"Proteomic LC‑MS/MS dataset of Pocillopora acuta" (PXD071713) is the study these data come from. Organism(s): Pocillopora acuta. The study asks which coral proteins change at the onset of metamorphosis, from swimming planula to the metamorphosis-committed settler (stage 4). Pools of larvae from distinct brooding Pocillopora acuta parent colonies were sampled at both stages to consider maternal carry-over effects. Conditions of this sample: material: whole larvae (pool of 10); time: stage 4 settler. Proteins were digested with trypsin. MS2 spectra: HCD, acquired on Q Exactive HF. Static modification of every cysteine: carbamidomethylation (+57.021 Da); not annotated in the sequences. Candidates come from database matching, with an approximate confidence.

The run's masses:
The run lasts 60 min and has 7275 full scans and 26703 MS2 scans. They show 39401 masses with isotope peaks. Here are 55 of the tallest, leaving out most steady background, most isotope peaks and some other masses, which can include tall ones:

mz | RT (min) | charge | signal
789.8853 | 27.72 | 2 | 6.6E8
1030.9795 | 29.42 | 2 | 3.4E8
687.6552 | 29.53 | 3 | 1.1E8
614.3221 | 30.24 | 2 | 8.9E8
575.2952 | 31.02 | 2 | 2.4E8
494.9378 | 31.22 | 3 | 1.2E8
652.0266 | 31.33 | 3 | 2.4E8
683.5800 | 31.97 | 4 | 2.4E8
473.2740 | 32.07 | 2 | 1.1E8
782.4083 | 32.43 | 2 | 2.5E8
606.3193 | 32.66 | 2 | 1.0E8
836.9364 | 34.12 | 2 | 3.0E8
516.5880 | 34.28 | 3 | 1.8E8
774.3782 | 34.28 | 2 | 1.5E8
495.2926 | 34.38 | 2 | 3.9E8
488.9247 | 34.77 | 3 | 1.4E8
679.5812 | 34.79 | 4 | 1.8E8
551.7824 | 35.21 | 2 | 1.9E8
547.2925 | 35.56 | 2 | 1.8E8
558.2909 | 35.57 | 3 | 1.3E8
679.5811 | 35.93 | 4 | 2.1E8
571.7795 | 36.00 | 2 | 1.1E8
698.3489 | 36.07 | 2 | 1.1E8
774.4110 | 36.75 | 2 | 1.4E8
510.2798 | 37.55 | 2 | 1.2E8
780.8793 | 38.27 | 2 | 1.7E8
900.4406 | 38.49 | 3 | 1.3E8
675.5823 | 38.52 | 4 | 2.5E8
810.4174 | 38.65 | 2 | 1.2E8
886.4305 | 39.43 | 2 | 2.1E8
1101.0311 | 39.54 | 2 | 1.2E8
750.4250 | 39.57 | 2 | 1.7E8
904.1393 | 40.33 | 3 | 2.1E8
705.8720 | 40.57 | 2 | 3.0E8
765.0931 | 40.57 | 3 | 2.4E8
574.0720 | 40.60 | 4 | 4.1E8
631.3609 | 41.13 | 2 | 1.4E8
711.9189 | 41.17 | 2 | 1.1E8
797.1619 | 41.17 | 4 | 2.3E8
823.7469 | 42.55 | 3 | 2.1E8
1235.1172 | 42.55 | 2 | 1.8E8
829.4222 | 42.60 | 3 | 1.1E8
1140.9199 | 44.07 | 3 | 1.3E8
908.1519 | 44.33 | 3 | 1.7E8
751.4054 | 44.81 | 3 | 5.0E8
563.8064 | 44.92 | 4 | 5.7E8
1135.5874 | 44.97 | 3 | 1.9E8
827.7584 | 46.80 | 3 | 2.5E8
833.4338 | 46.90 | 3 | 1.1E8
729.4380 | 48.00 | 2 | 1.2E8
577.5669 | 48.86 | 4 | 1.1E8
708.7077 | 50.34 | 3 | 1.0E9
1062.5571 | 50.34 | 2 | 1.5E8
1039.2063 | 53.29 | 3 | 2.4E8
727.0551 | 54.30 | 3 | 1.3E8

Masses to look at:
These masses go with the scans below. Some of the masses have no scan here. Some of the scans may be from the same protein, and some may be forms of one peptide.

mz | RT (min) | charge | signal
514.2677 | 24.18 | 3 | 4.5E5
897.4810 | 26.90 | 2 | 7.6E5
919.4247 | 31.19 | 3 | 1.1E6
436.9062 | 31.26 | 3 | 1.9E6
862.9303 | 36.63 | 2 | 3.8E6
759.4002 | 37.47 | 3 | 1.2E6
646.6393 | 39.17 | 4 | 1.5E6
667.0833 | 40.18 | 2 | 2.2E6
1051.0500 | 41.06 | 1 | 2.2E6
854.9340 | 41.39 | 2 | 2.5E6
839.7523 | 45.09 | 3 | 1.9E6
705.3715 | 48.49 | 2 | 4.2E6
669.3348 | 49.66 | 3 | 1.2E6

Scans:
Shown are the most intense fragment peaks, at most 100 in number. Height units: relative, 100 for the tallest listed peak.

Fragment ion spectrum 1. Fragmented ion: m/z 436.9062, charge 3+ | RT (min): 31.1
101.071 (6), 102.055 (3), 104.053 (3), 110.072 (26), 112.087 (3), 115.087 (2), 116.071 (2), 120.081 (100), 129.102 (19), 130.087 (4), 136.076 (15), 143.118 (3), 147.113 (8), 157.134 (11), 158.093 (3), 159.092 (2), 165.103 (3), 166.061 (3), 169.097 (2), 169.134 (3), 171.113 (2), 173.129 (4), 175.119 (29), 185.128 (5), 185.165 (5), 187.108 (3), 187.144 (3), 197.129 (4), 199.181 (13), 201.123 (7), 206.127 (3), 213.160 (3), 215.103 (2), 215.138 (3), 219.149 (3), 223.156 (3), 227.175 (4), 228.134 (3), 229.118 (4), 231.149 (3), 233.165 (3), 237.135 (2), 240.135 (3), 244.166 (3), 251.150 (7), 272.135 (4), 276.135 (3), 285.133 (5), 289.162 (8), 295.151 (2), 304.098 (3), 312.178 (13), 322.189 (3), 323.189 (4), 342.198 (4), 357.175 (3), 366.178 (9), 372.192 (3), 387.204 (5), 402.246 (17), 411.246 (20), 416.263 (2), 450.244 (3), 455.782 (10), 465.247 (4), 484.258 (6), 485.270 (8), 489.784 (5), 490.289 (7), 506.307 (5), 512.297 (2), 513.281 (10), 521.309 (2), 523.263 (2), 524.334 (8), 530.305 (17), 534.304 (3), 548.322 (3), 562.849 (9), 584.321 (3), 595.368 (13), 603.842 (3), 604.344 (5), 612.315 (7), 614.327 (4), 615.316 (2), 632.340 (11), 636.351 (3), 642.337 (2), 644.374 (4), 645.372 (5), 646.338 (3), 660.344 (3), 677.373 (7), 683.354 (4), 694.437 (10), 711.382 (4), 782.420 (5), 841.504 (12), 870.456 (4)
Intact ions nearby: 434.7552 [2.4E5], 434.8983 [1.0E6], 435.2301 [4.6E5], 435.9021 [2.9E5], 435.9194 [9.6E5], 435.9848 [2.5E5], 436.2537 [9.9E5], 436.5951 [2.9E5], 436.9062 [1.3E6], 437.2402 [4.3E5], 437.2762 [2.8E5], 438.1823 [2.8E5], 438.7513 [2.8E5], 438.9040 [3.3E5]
Proposed peptide: KQDLFFQINR
Confidence in the match: secure
Lower-ranked matches: none
Protein: NADH-ubiquinone oxidoreductase chain 6 (nad6, A7XPD1, Pocillopora damicornis)
Ions assigned: 175.12 -> y1, 289.16 -> y2, 402.25 -> y3, 530.31 -> y4, 677.37 -> y5, 372.19 -> b3, 485.27 -> b4, 632.34 -> b5, 158.09 -> y1-NH3, 272.14 -> y2-NH3, 512.30 -> y4-H2O, 513.28 -> y4-NH3, 660.34 -> y5-NH3, 240.14 -> b2-NH3, 120.08 -> b2-H2O++, 614.33 -> b5-H2O, 615.32 -> b5-NH3, 604.34 -> a5, 357.18 -> internal QDL, 101.07 -> imm(Q), 112.09 -> imm(R-NH3)
Likely also present: IHAQLVLDQLR (3+), giving 251.15 -> b2, 322.19 -> b3, 416.26 -> y3, 450.24 -> b4, 644.37 -> y5

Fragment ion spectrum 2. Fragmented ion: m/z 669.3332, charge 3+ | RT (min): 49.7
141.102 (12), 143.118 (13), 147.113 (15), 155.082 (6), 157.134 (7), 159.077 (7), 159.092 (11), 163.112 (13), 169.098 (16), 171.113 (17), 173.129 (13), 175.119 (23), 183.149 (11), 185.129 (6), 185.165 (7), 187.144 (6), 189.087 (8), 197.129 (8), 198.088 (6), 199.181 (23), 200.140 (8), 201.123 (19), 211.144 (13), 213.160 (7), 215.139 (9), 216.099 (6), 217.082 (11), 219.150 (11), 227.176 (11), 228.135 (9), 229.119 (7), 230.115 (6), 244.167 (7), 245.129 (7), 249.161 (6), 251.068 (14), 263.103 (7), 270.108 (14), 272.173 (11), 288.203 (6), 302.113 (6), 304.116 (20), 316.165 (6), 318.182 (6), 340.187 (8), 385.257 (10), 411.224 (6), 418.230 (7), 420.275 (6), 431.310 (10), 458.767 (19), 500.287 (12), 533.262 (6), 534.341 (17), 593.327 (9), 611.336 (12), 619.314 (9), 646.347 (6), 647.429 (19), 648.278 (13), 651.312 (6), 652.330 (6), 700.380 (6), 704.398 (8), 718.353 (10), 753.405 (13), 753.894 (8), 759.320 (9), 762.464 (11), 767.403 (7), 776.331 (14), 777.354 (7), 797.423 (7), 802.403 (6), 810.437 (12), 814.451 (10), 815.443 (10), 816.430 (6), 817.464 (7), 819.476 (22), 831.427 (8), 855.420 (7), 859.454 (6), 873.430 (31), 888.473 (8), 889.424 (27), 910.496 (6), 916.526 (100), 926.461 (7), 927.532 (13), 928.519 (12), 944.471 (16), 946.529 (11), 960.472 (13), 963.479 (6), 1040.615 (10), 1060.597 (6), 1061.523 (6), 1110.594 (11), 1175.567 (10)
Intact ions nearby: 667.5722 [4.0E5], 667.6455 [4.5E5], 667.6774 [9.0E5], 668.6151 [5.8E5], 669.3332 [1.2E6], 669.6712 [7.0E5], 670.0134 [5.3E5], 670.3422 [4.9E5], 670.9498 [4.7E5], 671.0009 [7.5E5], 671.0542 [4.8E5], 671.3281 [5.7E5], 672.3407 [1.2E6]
Proposed peptide: VAFVDWINTALQDDAEAK
Confidence in the match: secure
Lower-ranked matches: none
Protein: a variant or close relative of Plastin-2 (pdam_00000738, A0A3M6TVE8, Pocillopora damicornis)
Ions assigned: 147.11 -> y1, 418.23 -> y4, 533.26 -> y5, 648.28 -> y6, 776.33 -> y7, 889.42 -> y8, 960.47 -> y9, 1061.52 -> y10, 1175.57 -> y11, 171.11 -> b2, 318.18 -> b3, 718.35 -> b6, 831.43 -> b7, 200.14 -> y2-H2O, 201.12 -> y2-NH3, 759.32 -> y7-NH3, 143.12 -> a2, 159.09 -> imm(W)

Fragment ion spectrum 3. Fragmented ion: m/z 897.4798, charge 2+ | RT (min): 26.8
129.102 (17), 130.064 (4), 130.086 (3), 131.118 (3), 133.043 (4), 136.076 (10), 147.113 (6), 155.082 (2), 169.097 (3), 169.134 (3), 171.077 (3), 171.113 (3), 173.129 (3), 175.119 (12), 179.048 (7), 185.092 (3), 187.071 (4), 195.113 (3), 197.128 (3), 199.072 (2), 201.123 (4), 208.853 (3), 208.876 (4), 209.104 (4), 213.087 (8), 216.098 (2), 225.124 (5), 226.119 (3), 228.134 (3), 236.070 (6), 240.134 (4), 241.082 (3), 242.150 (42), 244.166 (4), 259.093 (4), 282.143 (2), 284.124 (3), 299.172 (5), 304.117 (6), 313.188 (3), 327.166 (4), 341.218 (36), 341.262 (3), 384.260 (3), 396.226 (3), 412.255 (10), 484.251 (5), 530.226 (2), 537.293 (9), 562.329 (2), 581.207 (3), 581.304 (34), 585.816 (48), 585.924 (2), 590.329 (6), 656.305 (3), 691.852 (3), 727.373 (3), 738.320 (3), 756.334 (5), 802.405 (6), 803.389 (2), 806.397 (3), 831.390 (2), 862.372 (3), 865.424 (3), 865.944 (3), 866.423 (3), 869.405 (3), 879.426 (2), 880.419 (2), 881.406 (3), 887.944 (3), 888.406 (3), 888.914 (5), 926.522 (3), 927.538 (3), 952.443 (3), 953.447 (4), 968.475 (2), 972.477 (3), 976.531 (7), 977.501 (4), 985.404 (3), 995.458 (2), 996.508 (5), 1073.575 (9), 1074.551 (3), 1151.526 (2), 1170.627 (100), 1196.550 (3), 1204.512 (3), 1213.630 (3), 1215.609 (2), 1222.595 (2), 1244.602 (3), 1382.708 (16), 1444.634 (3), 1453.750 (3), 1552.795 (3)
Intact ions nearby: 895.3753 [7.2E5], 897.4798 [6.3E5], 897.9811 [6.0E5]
Proposed peptide: IQVAPDPPPGQIPPPDR
Confidence in the match: secure
Lower-ranked matches: none
Protein: K Homology domain-containing protein (pdam_00022815, A0A3M6U110, Pocillopora damicornis)
Ions assigned: 175.12 -> y1, 484.25 -> y4, 581.30 -> y5, 1073.58 -> y10, 537.29 -> y10++, 1170.63 -> y11, 585.82 -> y11++, 1382.71 -> y13, 691.85 -> y13++, 1453.75 -> y14, 727.37 -> y14++, 242.15 -> b2, 341.22 -> b3, 412.26 -> b4, 225.12 -> b2-NH3, 384.26 -> a4, 155.08 -> internal PG, 169.10 -> internal AP, 171.11 -> internal VA, 185.09 -> internal PD-CO, 195.11 -> internal PP, 213.09 -> internal PD, 228.13 -> internal QV, 284.12 -> internal APD, 299.17 -> internal QVA, 396.23 -> internal QVAP, 590.33 -> internal PPPGQI

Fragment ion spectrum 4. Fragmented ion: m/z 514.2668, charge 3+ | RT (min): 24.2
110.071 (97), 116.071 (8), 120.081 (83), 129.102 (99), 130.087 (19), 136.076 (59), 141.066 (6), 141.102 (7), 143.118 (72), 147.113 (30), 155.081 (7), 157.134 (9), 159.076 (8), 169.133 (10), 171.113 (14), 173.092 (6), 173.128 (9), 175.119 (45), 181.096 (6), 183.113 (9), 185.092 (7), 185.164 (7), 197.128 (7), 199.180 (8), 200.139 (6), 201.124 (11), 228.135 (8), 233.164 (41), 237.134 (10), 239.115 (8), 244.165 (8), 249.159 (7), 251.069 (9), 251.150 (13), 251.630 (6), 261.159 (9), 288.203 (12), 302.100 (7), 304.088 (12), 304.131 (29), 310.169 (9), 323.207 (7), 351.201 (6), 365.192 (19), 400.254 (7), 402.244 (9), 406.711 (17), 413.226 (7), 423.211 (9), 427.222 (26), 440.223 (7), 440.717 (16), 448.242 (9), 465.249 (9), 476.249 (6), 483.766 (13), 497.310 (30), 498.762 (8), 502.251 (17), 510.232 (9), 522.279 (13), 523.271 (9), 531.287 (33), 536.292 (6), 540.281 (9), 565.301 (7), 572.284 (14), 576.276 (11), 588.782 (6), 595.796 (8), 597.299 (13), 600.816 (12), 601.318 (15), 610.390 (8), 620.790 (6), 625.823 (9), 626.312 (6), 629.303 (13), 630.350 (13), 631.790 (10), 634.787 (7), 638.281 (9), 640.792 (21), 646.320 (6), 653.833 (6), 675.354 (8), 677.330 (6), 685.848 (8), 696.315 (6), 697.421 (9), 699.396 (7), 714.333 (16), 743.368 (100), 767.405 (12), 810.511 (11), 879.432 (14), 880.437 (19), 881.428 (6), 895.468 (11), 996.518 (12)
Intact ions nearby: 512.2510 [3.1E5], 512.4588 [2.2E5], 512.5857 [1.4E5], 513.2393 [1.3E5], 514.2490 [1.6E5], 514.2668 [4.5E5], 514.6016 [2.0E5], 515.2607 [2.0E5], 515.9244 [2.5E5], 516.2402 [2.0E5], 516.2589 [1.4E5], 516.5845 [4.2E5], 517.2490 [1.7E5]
Proposed peptide: GIINM[Oxidation]TGAHVELNR
Confidence in the match: secure
Lower-ranked matches: none
Protein: K Homology domain-containing protein (pdam_00022815, A0A3M6U110, Pocillopora damicornis)
Ions assigned: 175.12 -> y1, 402.24 -> y3, 531.29 -> y4, 630.35 -> y5, 767.41 -> y6, 895.47 -> y8, 448.24 -> y8++, 996.52 -> y9, 498.76 -> y9++, 572.28 -> y10++, 629.30 -> y11++, 685.85 -> y12++, 171.11 -> b2, 646.32 -> b6, 540.28 -> y10-CH4SO++, 597.30 -> y11-CH4SO++, 620.79 -> y11-NH3++, 677.33 -> y12-NH3++, 143.12 -> a2, 365.19 -> internal GAHV, 110.07 -> imm(H)

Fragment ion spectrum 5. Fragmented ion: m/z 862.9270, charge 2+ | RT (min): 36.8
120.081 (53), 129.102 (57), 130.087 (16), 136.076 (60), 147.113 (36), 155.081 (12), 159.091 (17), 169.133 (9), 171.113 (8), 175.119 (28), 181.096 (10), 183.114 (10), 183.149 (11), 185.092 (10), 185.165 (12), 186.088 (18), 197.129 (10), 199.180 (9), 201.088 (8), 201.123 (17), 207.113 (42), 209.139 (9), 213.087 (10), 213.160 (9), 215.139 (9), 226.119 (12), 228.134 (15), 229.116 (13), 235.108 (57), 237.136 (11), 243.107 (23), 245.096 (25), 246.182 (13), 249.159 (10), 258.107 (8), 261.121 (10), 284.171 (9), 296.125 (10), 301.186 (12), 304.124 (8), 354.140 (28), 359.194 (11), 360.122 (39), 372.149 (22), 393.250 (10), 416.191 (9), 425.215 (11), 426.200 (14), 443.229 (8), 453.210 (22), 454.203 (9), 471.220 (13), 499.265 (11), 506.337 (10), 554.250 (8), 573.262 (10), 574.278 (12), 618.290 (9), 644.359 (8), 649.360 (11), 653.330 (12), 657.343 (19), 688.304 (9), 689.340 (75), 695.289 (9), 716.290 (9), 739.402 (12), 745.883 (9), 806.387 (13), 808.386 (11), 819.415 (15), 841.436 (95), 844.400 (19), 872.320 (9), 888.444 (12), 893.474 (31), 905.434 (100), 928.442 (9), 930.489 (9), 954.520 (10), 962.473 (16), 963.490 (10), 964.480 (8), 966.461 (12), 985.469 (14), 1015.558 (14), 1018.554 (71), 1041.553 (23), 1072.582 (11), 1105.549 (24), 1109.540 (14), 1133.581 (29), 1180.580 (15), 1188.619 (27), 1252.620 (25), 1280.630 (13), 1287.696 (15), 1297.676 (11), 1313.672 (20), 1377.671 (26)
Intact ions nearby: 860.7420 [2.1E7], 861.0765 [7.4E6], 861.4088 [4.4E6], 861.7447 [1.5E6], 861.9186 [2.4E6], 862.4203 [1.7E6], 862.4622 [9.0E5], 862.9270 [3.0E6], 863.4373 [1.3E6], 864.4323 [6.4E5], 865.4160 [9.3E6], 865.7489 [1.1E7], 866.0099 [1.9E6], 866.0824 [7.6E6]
Proposed peptide: AYLPM[Oxidation]DPATQDLFVK
Confidence in the match: probable
Lower-ranked matches: none
Protein: Plastin-2 (pdam_00000738, A0A3M6TVE8, Pocillopora damicornis)
Ions assigned: 147.11 -> y1, 246.18 -> y2, 393.25 -> y3, 506.34 -> y4, 1018.55 -> y9, 1133.58 -> y10, 1280.63 -> y11, 1377.67 -> y12, 689.34 -> y12++, 745.88 -> y13++, 235.11 -> b2, 129.10 -> y1-H2O, 130.09 -> y1-NH3, 1313.67 -> y12-CH4SO, 657.34 -> y12-CH4SO++, 207.11 -> a2, 360.12 -> internal PM[Oxidation]D, 120.08 -> imm(F), 136.08 -> imm(Y)

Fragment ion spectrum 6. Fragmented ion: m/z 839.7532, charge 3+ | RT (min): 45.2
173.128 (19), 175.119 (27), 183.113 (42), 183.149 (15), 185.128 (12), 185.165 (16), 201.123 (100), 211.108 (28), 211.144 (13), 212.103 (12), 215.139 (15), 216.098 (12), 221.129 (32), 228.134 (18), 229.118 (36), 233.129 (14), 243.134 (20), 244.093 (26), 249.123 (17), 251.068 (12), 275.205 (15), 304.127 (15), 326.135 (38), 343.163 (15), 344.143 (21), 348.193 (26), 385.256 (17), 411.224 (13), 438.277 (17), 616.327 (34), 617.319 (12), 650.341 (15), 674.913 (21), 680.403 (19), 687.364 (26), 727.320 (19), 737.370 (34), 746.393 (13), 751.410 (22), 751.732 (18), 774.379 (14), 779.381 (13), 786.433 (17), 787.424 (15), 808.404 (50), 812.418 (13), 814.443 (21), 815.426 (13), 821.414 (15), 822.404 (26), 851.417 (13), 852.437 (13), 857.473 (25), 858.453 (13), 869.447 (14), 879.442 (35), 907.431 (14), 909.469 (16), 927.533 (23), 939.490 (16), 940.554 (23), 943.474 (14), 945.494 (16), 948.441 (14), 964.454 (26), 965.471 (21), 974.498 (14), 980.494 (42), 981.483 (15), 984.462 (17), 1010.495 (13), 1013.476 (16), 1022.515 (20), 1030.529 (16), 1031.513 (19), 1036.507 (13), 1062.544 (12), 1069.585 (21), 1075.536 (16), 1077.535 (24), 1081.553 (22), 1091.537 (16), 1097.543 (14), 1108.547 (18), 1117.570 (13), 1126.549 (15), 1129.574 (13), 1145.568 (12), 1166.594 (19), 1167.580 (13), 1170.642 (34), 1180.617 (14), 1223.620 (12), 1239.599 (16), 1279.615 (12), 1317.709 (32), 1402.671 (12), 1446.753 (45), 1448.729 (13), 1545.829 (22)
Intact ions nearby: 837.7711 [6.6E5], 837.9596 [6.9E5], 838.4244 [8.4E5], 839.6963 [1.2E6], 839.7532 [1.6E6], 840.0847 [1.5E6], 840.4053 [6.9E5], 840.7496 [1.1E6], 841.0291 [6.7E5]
Proposed peptide: EVDINENGTVEFTEFLEIYKK
Confidence in the match: secure
Lower-ranked matches: none
Protein: Plastin-2 (pdam_00000738, A0A3M6TVE8, Pocillopora damicornis)
Ions assigned: 275.21 -> y2, 438.28 -> y3, 680.40 -> y5, 940.55 -> y7, 1069.59 -> y8, 1170.64 -> y9, 1317.71 -> y10, 1446.75 -> y11, 1545.83 -> y12, 852.44 -> y14++, 909.47 -> y15++, 229.12 -> b2, 344.14 -> b3, 650.34 -> y10-H2O++, 815.43 -> y13-NH3++, 965.47 -> y16-NH3++, 1022.52 -> y17-NH3++, 211.11 -> b2-H2O, 326.14 -> b3-H2O, 201.12 -> a2, 343.16 -> internal DIN

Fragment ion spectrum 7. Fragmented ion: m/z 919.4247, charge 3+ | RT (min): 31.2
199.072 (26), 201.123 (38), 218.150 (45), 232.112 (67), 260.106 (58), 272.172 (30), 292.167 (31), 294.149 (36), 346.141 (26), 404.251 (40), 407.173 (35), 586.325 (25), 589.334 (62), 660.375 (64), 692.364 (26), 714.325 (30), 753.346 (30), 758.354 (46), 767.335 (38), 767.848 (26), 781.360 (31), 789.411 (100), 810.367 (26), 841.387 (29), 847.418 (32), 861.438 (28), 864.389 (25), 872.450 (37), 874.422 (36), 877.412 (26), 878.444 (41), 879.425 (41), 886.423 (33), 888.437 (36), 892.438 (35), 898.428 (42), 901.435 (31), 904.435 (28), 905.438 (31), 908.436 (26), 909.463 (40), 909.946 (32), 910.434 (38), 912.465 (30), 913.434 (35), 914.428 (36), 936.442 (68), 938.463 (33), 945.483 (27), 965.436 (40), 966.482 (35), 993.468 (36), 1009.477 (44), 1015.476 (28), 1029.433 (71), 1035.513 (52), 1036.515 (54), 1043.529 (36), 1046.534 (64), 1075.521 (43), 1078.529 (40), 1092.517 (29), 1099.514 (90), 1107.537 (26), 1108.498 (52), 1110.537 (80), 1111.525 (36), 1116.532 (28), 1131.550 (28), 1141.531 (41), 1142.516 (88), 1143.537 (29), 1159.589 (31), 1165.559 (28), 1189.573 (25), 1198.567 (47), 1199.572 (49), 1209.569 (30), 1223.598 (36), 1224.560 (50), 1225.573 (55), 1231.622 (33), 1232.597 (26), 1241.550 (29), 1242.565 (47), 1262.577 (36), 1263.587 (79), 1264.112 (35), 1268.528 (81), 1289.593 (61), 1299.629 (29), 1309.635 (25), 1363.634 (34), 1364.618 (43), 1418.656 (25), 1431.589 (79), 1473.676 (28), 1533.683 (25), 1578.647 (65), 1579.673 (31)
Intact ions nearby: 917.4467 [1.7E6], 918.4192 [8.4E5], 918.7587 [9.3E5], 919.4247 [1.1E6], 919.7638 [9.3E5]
Proposed peptide: ESFDQFDLDKNGHITTSEIGEVM[Oxidation]K
Confidence in the match: probable
Lower-ranked matches: none
Protein: Plastin-2 (pdam_00000738, A0A3M6TVE8, Pocillopora damicornis)
Ions assigned: 294.15 -> y2, 692.36 -> y6, 908.44 -> y8, 1009.48 -> y9, 1110.54 -> y10, 1223.60 -> y11, 1075.52 -> y19++, 1533.68 -> b13, 767.34 -> b13++, 945.48 -> y9-CH4SO, 1046.53 -> y10-CH4SO, 1092.52 -> y10-H2O, 879.43 -> y16-NH3++, 993.47 -> y18-NH3++, 1043.53 -> y19-CH4SO++, 199.07 -> b2-H2O, 346.14 -> b3-H2O, 913.43 -> precursor-H2O+++

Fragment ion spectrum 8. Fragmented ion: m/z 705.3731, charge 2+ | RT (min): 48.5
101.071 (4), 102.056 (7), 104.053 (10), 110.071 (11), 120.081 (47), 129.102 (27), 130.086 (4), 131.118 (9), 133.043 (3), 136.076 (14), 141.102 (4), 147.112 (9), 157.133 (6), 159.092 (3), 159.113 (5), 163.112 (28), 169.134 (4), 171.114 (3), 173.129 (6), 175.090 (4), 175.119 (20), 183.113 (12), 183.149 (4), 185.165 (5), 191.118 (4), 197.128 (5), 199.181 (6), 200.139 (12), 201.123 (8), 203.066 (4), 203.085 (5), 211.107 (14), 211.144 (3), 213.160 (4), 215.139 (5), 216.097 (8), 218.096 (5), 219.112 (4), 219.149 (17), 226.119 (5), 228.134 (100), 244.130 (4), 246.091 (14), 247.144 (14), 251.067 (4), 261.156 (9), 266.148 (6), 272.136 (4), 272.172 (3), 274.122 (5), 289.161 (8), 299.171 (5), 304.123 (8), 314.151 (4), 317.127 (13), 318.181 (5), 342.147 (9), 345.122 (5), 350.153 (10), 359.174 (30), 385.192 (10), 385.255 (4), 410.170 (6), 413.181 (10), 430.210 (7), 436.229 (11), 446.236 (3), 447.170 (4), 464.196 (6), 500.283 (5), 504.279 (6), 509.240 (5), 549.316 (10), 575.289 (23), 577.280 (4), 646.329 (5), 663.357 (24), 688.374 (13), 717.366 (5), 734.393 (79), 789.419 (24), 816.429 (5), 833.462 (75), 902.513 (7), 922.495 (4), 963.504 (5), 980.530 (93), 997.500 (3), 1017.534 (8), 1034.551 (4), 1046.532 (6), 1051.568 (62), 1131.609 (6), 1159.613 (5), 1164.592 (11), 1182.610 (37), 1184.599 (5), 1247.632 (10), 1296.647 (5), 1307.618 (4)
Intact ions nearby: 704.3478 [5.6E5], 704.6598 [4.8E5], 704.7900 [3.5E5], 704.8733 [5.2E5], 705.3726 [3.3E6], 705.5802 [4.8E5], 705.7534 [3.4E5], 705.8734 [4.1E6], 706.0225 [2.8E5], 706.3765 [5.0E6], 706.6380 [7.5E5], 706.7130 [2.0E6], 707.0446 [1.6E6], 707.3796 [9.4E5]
Proposed peptide: LNMAFVANLFNR
Confidence in the match: secure
Lower-ranked matches: none
Protein: Plastin-2 (pdam_00000738, A0A3M6TVE8, Pocillopora damicornis)
Ions assigned: 175.12 -> y1, 289.16 -> y2, 436.23 -> y3, 549.32 -> y4, 663.36 -> y5, 734.39 -> y6, 833.46 -> y7, 980.53 -> y8, 1051.57 -> y9, 1182.61 -> y10, 1296.65 -> y11, 228.13 -> b2, 359.17 -> b3, 430.21 -> b4, 577.28 -> b5, 272.14 -> y2-NH3, 646.33 -> y5-NH3, 717.37 -> y6-NH3, 816.43 -> y7-NH3, 963.50 -> y8-NH3, 211.11 -> b2-NH3, 342.15 -> b3-NH3, 413.18 -> b4-NH3, 200.14 -> a2, 171.11 -> internal VA, 175.09 -> internal MA-CO, 191.12 -> internal AF-CO, 203.09 -> internal MA, 218.10 -> internal NM-CO, 219.11 -> internal AF, 219.15 -> internal FV-CO, 246.09 -> internal NM, 247.14 -> internal FV, 299.17 -> internal ANL, 317.13 -> internal NMA, 318.18 -> internal AFV, 350.15 -> internal MAF, 446.24 -> internal ANLF, 464.20 -> internal NMAF, 104.05 -> imm(M), 120.08 -> imm(F)

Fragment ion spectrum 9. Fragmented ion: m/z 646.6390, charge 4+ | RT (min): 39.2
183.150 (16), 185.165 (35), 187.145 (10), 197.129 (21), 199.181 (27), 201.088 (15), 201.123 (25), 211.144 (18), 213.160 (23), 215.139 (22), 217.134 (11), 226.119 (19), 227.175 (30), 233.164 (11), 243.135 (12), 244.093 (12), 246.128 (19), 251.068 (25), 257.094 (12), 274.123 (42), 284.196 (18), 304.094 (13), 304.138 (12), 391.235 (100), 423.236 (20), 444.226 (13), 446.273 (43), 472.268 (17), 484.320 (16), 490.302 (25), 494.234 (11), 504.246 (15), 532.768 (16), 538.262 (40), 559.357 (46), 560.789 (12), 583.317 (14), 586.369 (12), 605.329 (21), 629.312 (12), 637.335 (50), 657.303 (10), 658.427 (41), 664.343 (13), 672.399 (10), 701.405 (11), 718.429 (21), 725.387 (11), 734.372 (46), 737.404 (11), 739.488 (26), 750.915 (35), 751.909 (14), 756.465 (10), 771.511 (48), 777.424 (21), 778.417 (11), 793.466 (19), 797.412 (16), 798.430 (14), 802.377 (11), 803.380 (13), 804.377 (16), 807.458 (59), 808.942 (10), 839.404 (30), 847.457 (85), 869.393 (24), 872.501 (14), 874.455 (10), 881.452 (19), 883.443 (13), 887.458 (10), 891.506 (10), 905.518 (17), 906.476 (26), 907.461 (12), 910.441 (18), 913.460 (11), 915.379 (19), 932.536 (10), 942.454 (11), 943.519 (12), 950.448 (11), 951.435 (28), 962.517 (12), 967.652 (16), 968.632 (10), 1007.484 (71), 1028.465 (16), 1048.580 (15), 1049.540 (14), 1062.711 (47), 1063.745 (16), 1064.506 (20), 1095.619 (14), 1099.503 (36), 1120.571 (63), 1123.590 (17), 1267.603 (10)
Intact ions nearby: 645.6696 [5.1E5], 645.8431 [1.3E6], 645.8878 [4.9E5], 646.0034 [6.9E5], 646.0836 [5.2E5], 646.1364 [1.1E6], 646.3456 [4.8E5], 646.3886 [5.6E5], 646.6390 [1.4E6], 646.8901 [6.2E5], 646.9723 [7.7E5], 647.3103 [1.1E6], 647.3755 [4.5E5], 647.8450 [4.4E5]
Proposed peptide: NELHGLLEKPQLAGIPVLVLGNKK via the M+3 peak
Confidence in the match: probable
Lower-ranked matches: none
Protein: ADP-ribosylation factor-like protein 8B (pdam_00018162, A0A3M6UZN6, Pocillopora damicornis)
Ions assigned: 446.27 -> y4, 559.36 -> y5, 658.43 -> y6, 771.51 -> y7, 484.32 -> y9++, 244.09 -> b2, 494.23 -> b4, 664.34 -> b6, 777.42 -> b7, 906.48 -> b8, 750.92 -> b14++, 807.46 -> b15++, 905.52 -> b17++, 284.20 -> internal GLL

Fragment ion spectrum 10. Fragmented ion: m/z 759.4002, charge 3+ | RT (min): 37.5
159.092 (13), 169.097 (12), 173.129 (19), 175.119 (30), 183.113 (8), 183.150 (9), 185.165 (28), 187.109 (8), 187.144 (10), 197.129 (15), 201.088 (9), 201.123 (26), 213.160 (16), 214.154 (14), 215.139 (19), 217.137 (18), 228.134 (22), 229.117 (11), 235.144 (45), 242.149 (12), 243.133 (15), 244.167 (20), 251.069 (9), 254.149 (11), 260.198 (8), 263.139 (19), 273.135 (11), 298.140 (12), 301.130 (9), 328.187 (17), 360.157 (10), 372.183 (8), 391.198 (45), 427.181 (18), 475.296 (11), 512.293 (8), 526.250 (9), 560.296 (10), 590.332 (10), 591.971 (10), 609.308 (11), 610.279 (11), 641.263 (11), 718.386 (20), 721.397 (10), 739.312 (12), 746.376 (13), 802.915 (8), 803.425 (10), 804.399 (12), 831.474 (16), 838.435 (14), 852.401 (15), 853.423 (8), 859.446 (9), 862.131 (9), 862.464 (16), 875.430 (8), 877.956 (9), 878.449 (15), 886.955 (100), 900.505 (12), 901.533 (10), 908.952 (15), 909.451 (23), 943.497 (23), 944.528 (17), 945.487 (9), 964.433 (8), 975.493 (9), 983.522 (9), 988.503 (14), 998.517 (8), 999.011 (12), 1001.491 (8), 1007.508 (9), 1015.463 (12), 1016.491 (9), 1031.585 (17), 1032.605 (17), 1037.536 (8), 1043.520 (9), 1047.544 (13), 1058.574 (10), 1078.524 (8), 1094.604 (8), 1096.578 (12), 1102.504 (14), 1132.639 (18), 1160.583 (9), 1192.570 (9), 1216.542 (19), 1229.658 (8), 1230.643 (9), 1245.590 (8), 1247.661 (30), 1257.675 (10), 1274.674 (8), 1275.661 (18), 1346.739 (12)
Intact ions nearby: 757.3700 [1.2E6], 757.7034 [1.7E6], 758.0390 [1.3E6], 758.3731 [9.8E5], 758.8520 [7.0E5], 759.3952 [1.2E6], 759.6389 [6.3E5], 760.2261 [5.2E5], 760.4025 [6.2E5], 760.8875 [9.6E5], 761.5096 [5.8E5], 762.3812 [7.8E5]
Proposed peptide: YVQLPAEEVDTSLLQDATRK
Confidence in the match: secure
Lower-ranked matches: none
Protein: U6 snRNA-associated Sm-like protein LSm2 (pdam_00012774, A0A3M6TIX4, Pocillopora damicornis)
Ions assigned: 475.30 -> y4, 590.33 -> y5, 718.39 -> y6, 831.47 -> y7, 1031.59 -> y9, 1132.64 -> y10, 1247.66 -> y11, 1346.74 -> y12, 802.92 -> y14++, 838.44 -> y15++, 886.96 -> y16++, 943.50 -> y17++, 1007.51 -> y18++, 263.14 -> b2, 391.20 -> b3, 1245.59 -> b11, 1229.66 -> y11-H2O, 1230.64 -> y11-NH3, 877.96 -> y16-H2O++, 878.45 -> y16-NH3++, 998.52 -> y18-H2O++, 999.01 -> y18-NH3++, 235.14 -> a2, 298.14 -> internal PAE, 427.18 -> internal PAEE, 526.25 -> internal PAEEV

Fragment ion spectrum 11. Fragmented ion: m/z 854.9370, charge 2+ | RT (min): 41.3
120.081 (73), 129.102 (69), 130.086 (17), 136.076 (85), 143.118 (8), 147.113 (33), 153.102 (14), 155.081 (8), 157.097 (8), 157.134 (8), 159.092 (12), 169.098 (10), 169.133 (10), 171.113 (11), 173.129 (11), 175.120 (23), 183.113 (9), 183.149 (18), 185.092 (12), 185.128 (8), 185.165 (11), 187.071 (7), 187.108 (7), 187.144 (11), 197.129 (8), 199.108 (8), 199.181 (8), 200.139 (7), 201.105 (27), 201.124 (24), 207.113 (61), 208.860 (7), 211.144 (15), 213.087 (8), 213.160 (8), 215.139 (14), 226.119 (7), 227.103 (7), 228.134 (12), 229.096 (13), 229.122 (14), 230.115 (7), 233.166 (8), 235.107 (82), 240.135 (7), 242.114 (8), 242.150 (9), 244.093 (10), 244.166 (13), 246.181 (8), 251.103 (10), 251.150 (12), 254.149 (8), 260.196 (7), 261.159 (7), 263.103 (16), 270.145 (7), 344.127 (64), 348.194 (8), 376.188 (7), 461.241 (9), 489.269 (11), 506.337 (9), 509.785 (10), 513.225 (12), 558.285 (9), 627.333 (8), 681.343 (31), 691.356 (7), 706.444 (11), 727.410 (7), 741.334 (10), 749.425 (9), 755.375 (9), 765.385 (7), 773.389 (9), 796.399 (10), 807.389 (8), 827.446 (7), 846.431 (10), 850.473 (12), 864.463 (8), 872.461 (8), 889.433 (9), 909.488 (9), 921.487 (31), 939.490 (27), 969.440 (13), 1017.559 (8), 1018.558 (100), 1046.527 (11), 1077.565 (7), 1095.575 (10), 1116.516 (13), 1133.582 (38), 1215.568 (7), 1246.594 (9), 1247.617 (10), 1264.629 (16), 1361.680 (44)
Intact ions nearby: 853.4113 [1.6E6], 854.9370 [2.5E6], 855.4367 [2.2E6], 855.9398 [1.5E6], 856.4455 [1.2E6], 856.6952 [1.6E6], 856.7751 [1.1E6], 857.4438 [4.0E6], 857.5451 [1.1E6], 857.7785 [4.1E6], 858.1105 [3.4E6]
Relative to scan 5, the neutral mass is about 15.98 Da lighter. Recurring here: scan 5's b2, y1, y2, y4, y9 and y10. Shifted by that mass, divided by the ion's charge: that scan's y11 to 1264.63, y12 to 1361.68, y12++ to 681.34.
Proposed peptide: AYLPMDPATQDLFVK
Confidence in the match: secure
Lower-ranked matches: none
Protein: Plastin-2 (pdam_00000738, A0A3M6TVE8, Pocillopora damicornis)
Ions assigned: 147.11 -> y1, 246.18 -> y2, 506.34 -> y4, 749.43 -> y6, 850.47 -> y7, 921.49 -> y8, 1018.56 -> y9, 509.79 -> y9++, 1133.58 -> y10, 1264.63 -> y11, 1361.68 -> y12, 681.34 -> y12++, 235.11 -> b2, 348.19 -> b3, 129.10 -> y1-H2O, 130.09 -> y1-NH3, 1246.59 -> y11-H2O, 1247.62 -> y11-NH3, 558.29 -> b5-H2O, 207.11 -> a2, 846.43 -> precursor-NH3++, 169.10 -> internal PA, 183.15 -> internal LP-CO, 185.09 -> internal DP-CO, 211.14 -> internal LP, 213.09 -> internal DP, 230.12 -> internal TQ, 233.17 -> internal LF-CO, 244.09 -> internal QD, 261.16 -> internal LF, 270.15 -> internal PAT, 344.13 -> internal PMD, 376.19 -> internal DLF, 120.08 -> imm(F), 136.08 -> imm(Y)

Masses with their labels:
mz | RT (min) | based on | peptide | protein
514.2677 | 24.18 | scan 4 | GIINM[Oxidation]TGAHVELNR | K Homology domain-containing protein (A0A3M6U110)
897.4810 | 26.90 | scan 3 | IQVAPDPPPGQIPPPDR | K Homology domain-containing protein (A0A3M6U110)
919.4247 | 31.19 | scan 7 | ESFDQFDLDKNGHITTSEIGEVM[Oxidation]K | Plastin-2 (A0A3M6TVE8)
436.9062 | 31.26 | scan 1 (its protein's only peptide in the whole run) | KQDLFFQINR | nad6 (rests on one peptide)
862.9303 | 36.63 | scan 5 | AYLPM[Oxidation]DPATQDLFVK | Plastin-2 (A0A3M6TVE8)
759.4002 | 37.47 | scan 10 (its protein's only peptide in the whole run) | YVQLPAEEVDTSLLQDATRK | U6 snRNA-associated Sm-like protein LSm2 (A0A3M6TIX4) (rests on one peptide)
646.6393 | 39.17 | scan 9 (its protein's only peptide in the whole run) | NELHGLLEKPQLAGIPVLVLGNKK via the M+3 peak | ADP-ribosylation factor-like protein 8B (A0A3M6UZN6) (rests on one peptide)
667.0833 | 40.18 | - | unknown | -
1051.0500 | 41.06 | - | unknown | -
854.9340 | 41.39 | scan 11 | AYLPMDPATQDLFVK | Plastin-2 (A0A3M6TVE8)
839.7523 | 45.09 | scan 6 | EVDINENGTVEFTEFLEIYKK | Plastin-2 (A0A3M6TVE8)
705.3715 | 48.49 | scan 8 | LNMAFVANLFNR | Plastin-2 (A0A3M6TVE8)
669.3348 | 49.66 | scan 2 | VAFVDWINTALQDDAEAK | a variant or close relative of Plastin-2 (A0A3M6TVE8)

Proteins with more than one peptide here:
- Scans 2, 5, 6, 7, 8 and 11: 5 peptides of Plastin-2 (pdam_00000738, A0A3M6TVE8, Pocillopora damicornis) or of its close relatives.
- Scans 3 and 4: 2 peptides of K Homology domain-containing protein (pdam_00022815, A0A3M6U110, Pocillopora damicornis). These scans cover residues 153-169 and 423-436 of its 551 residues.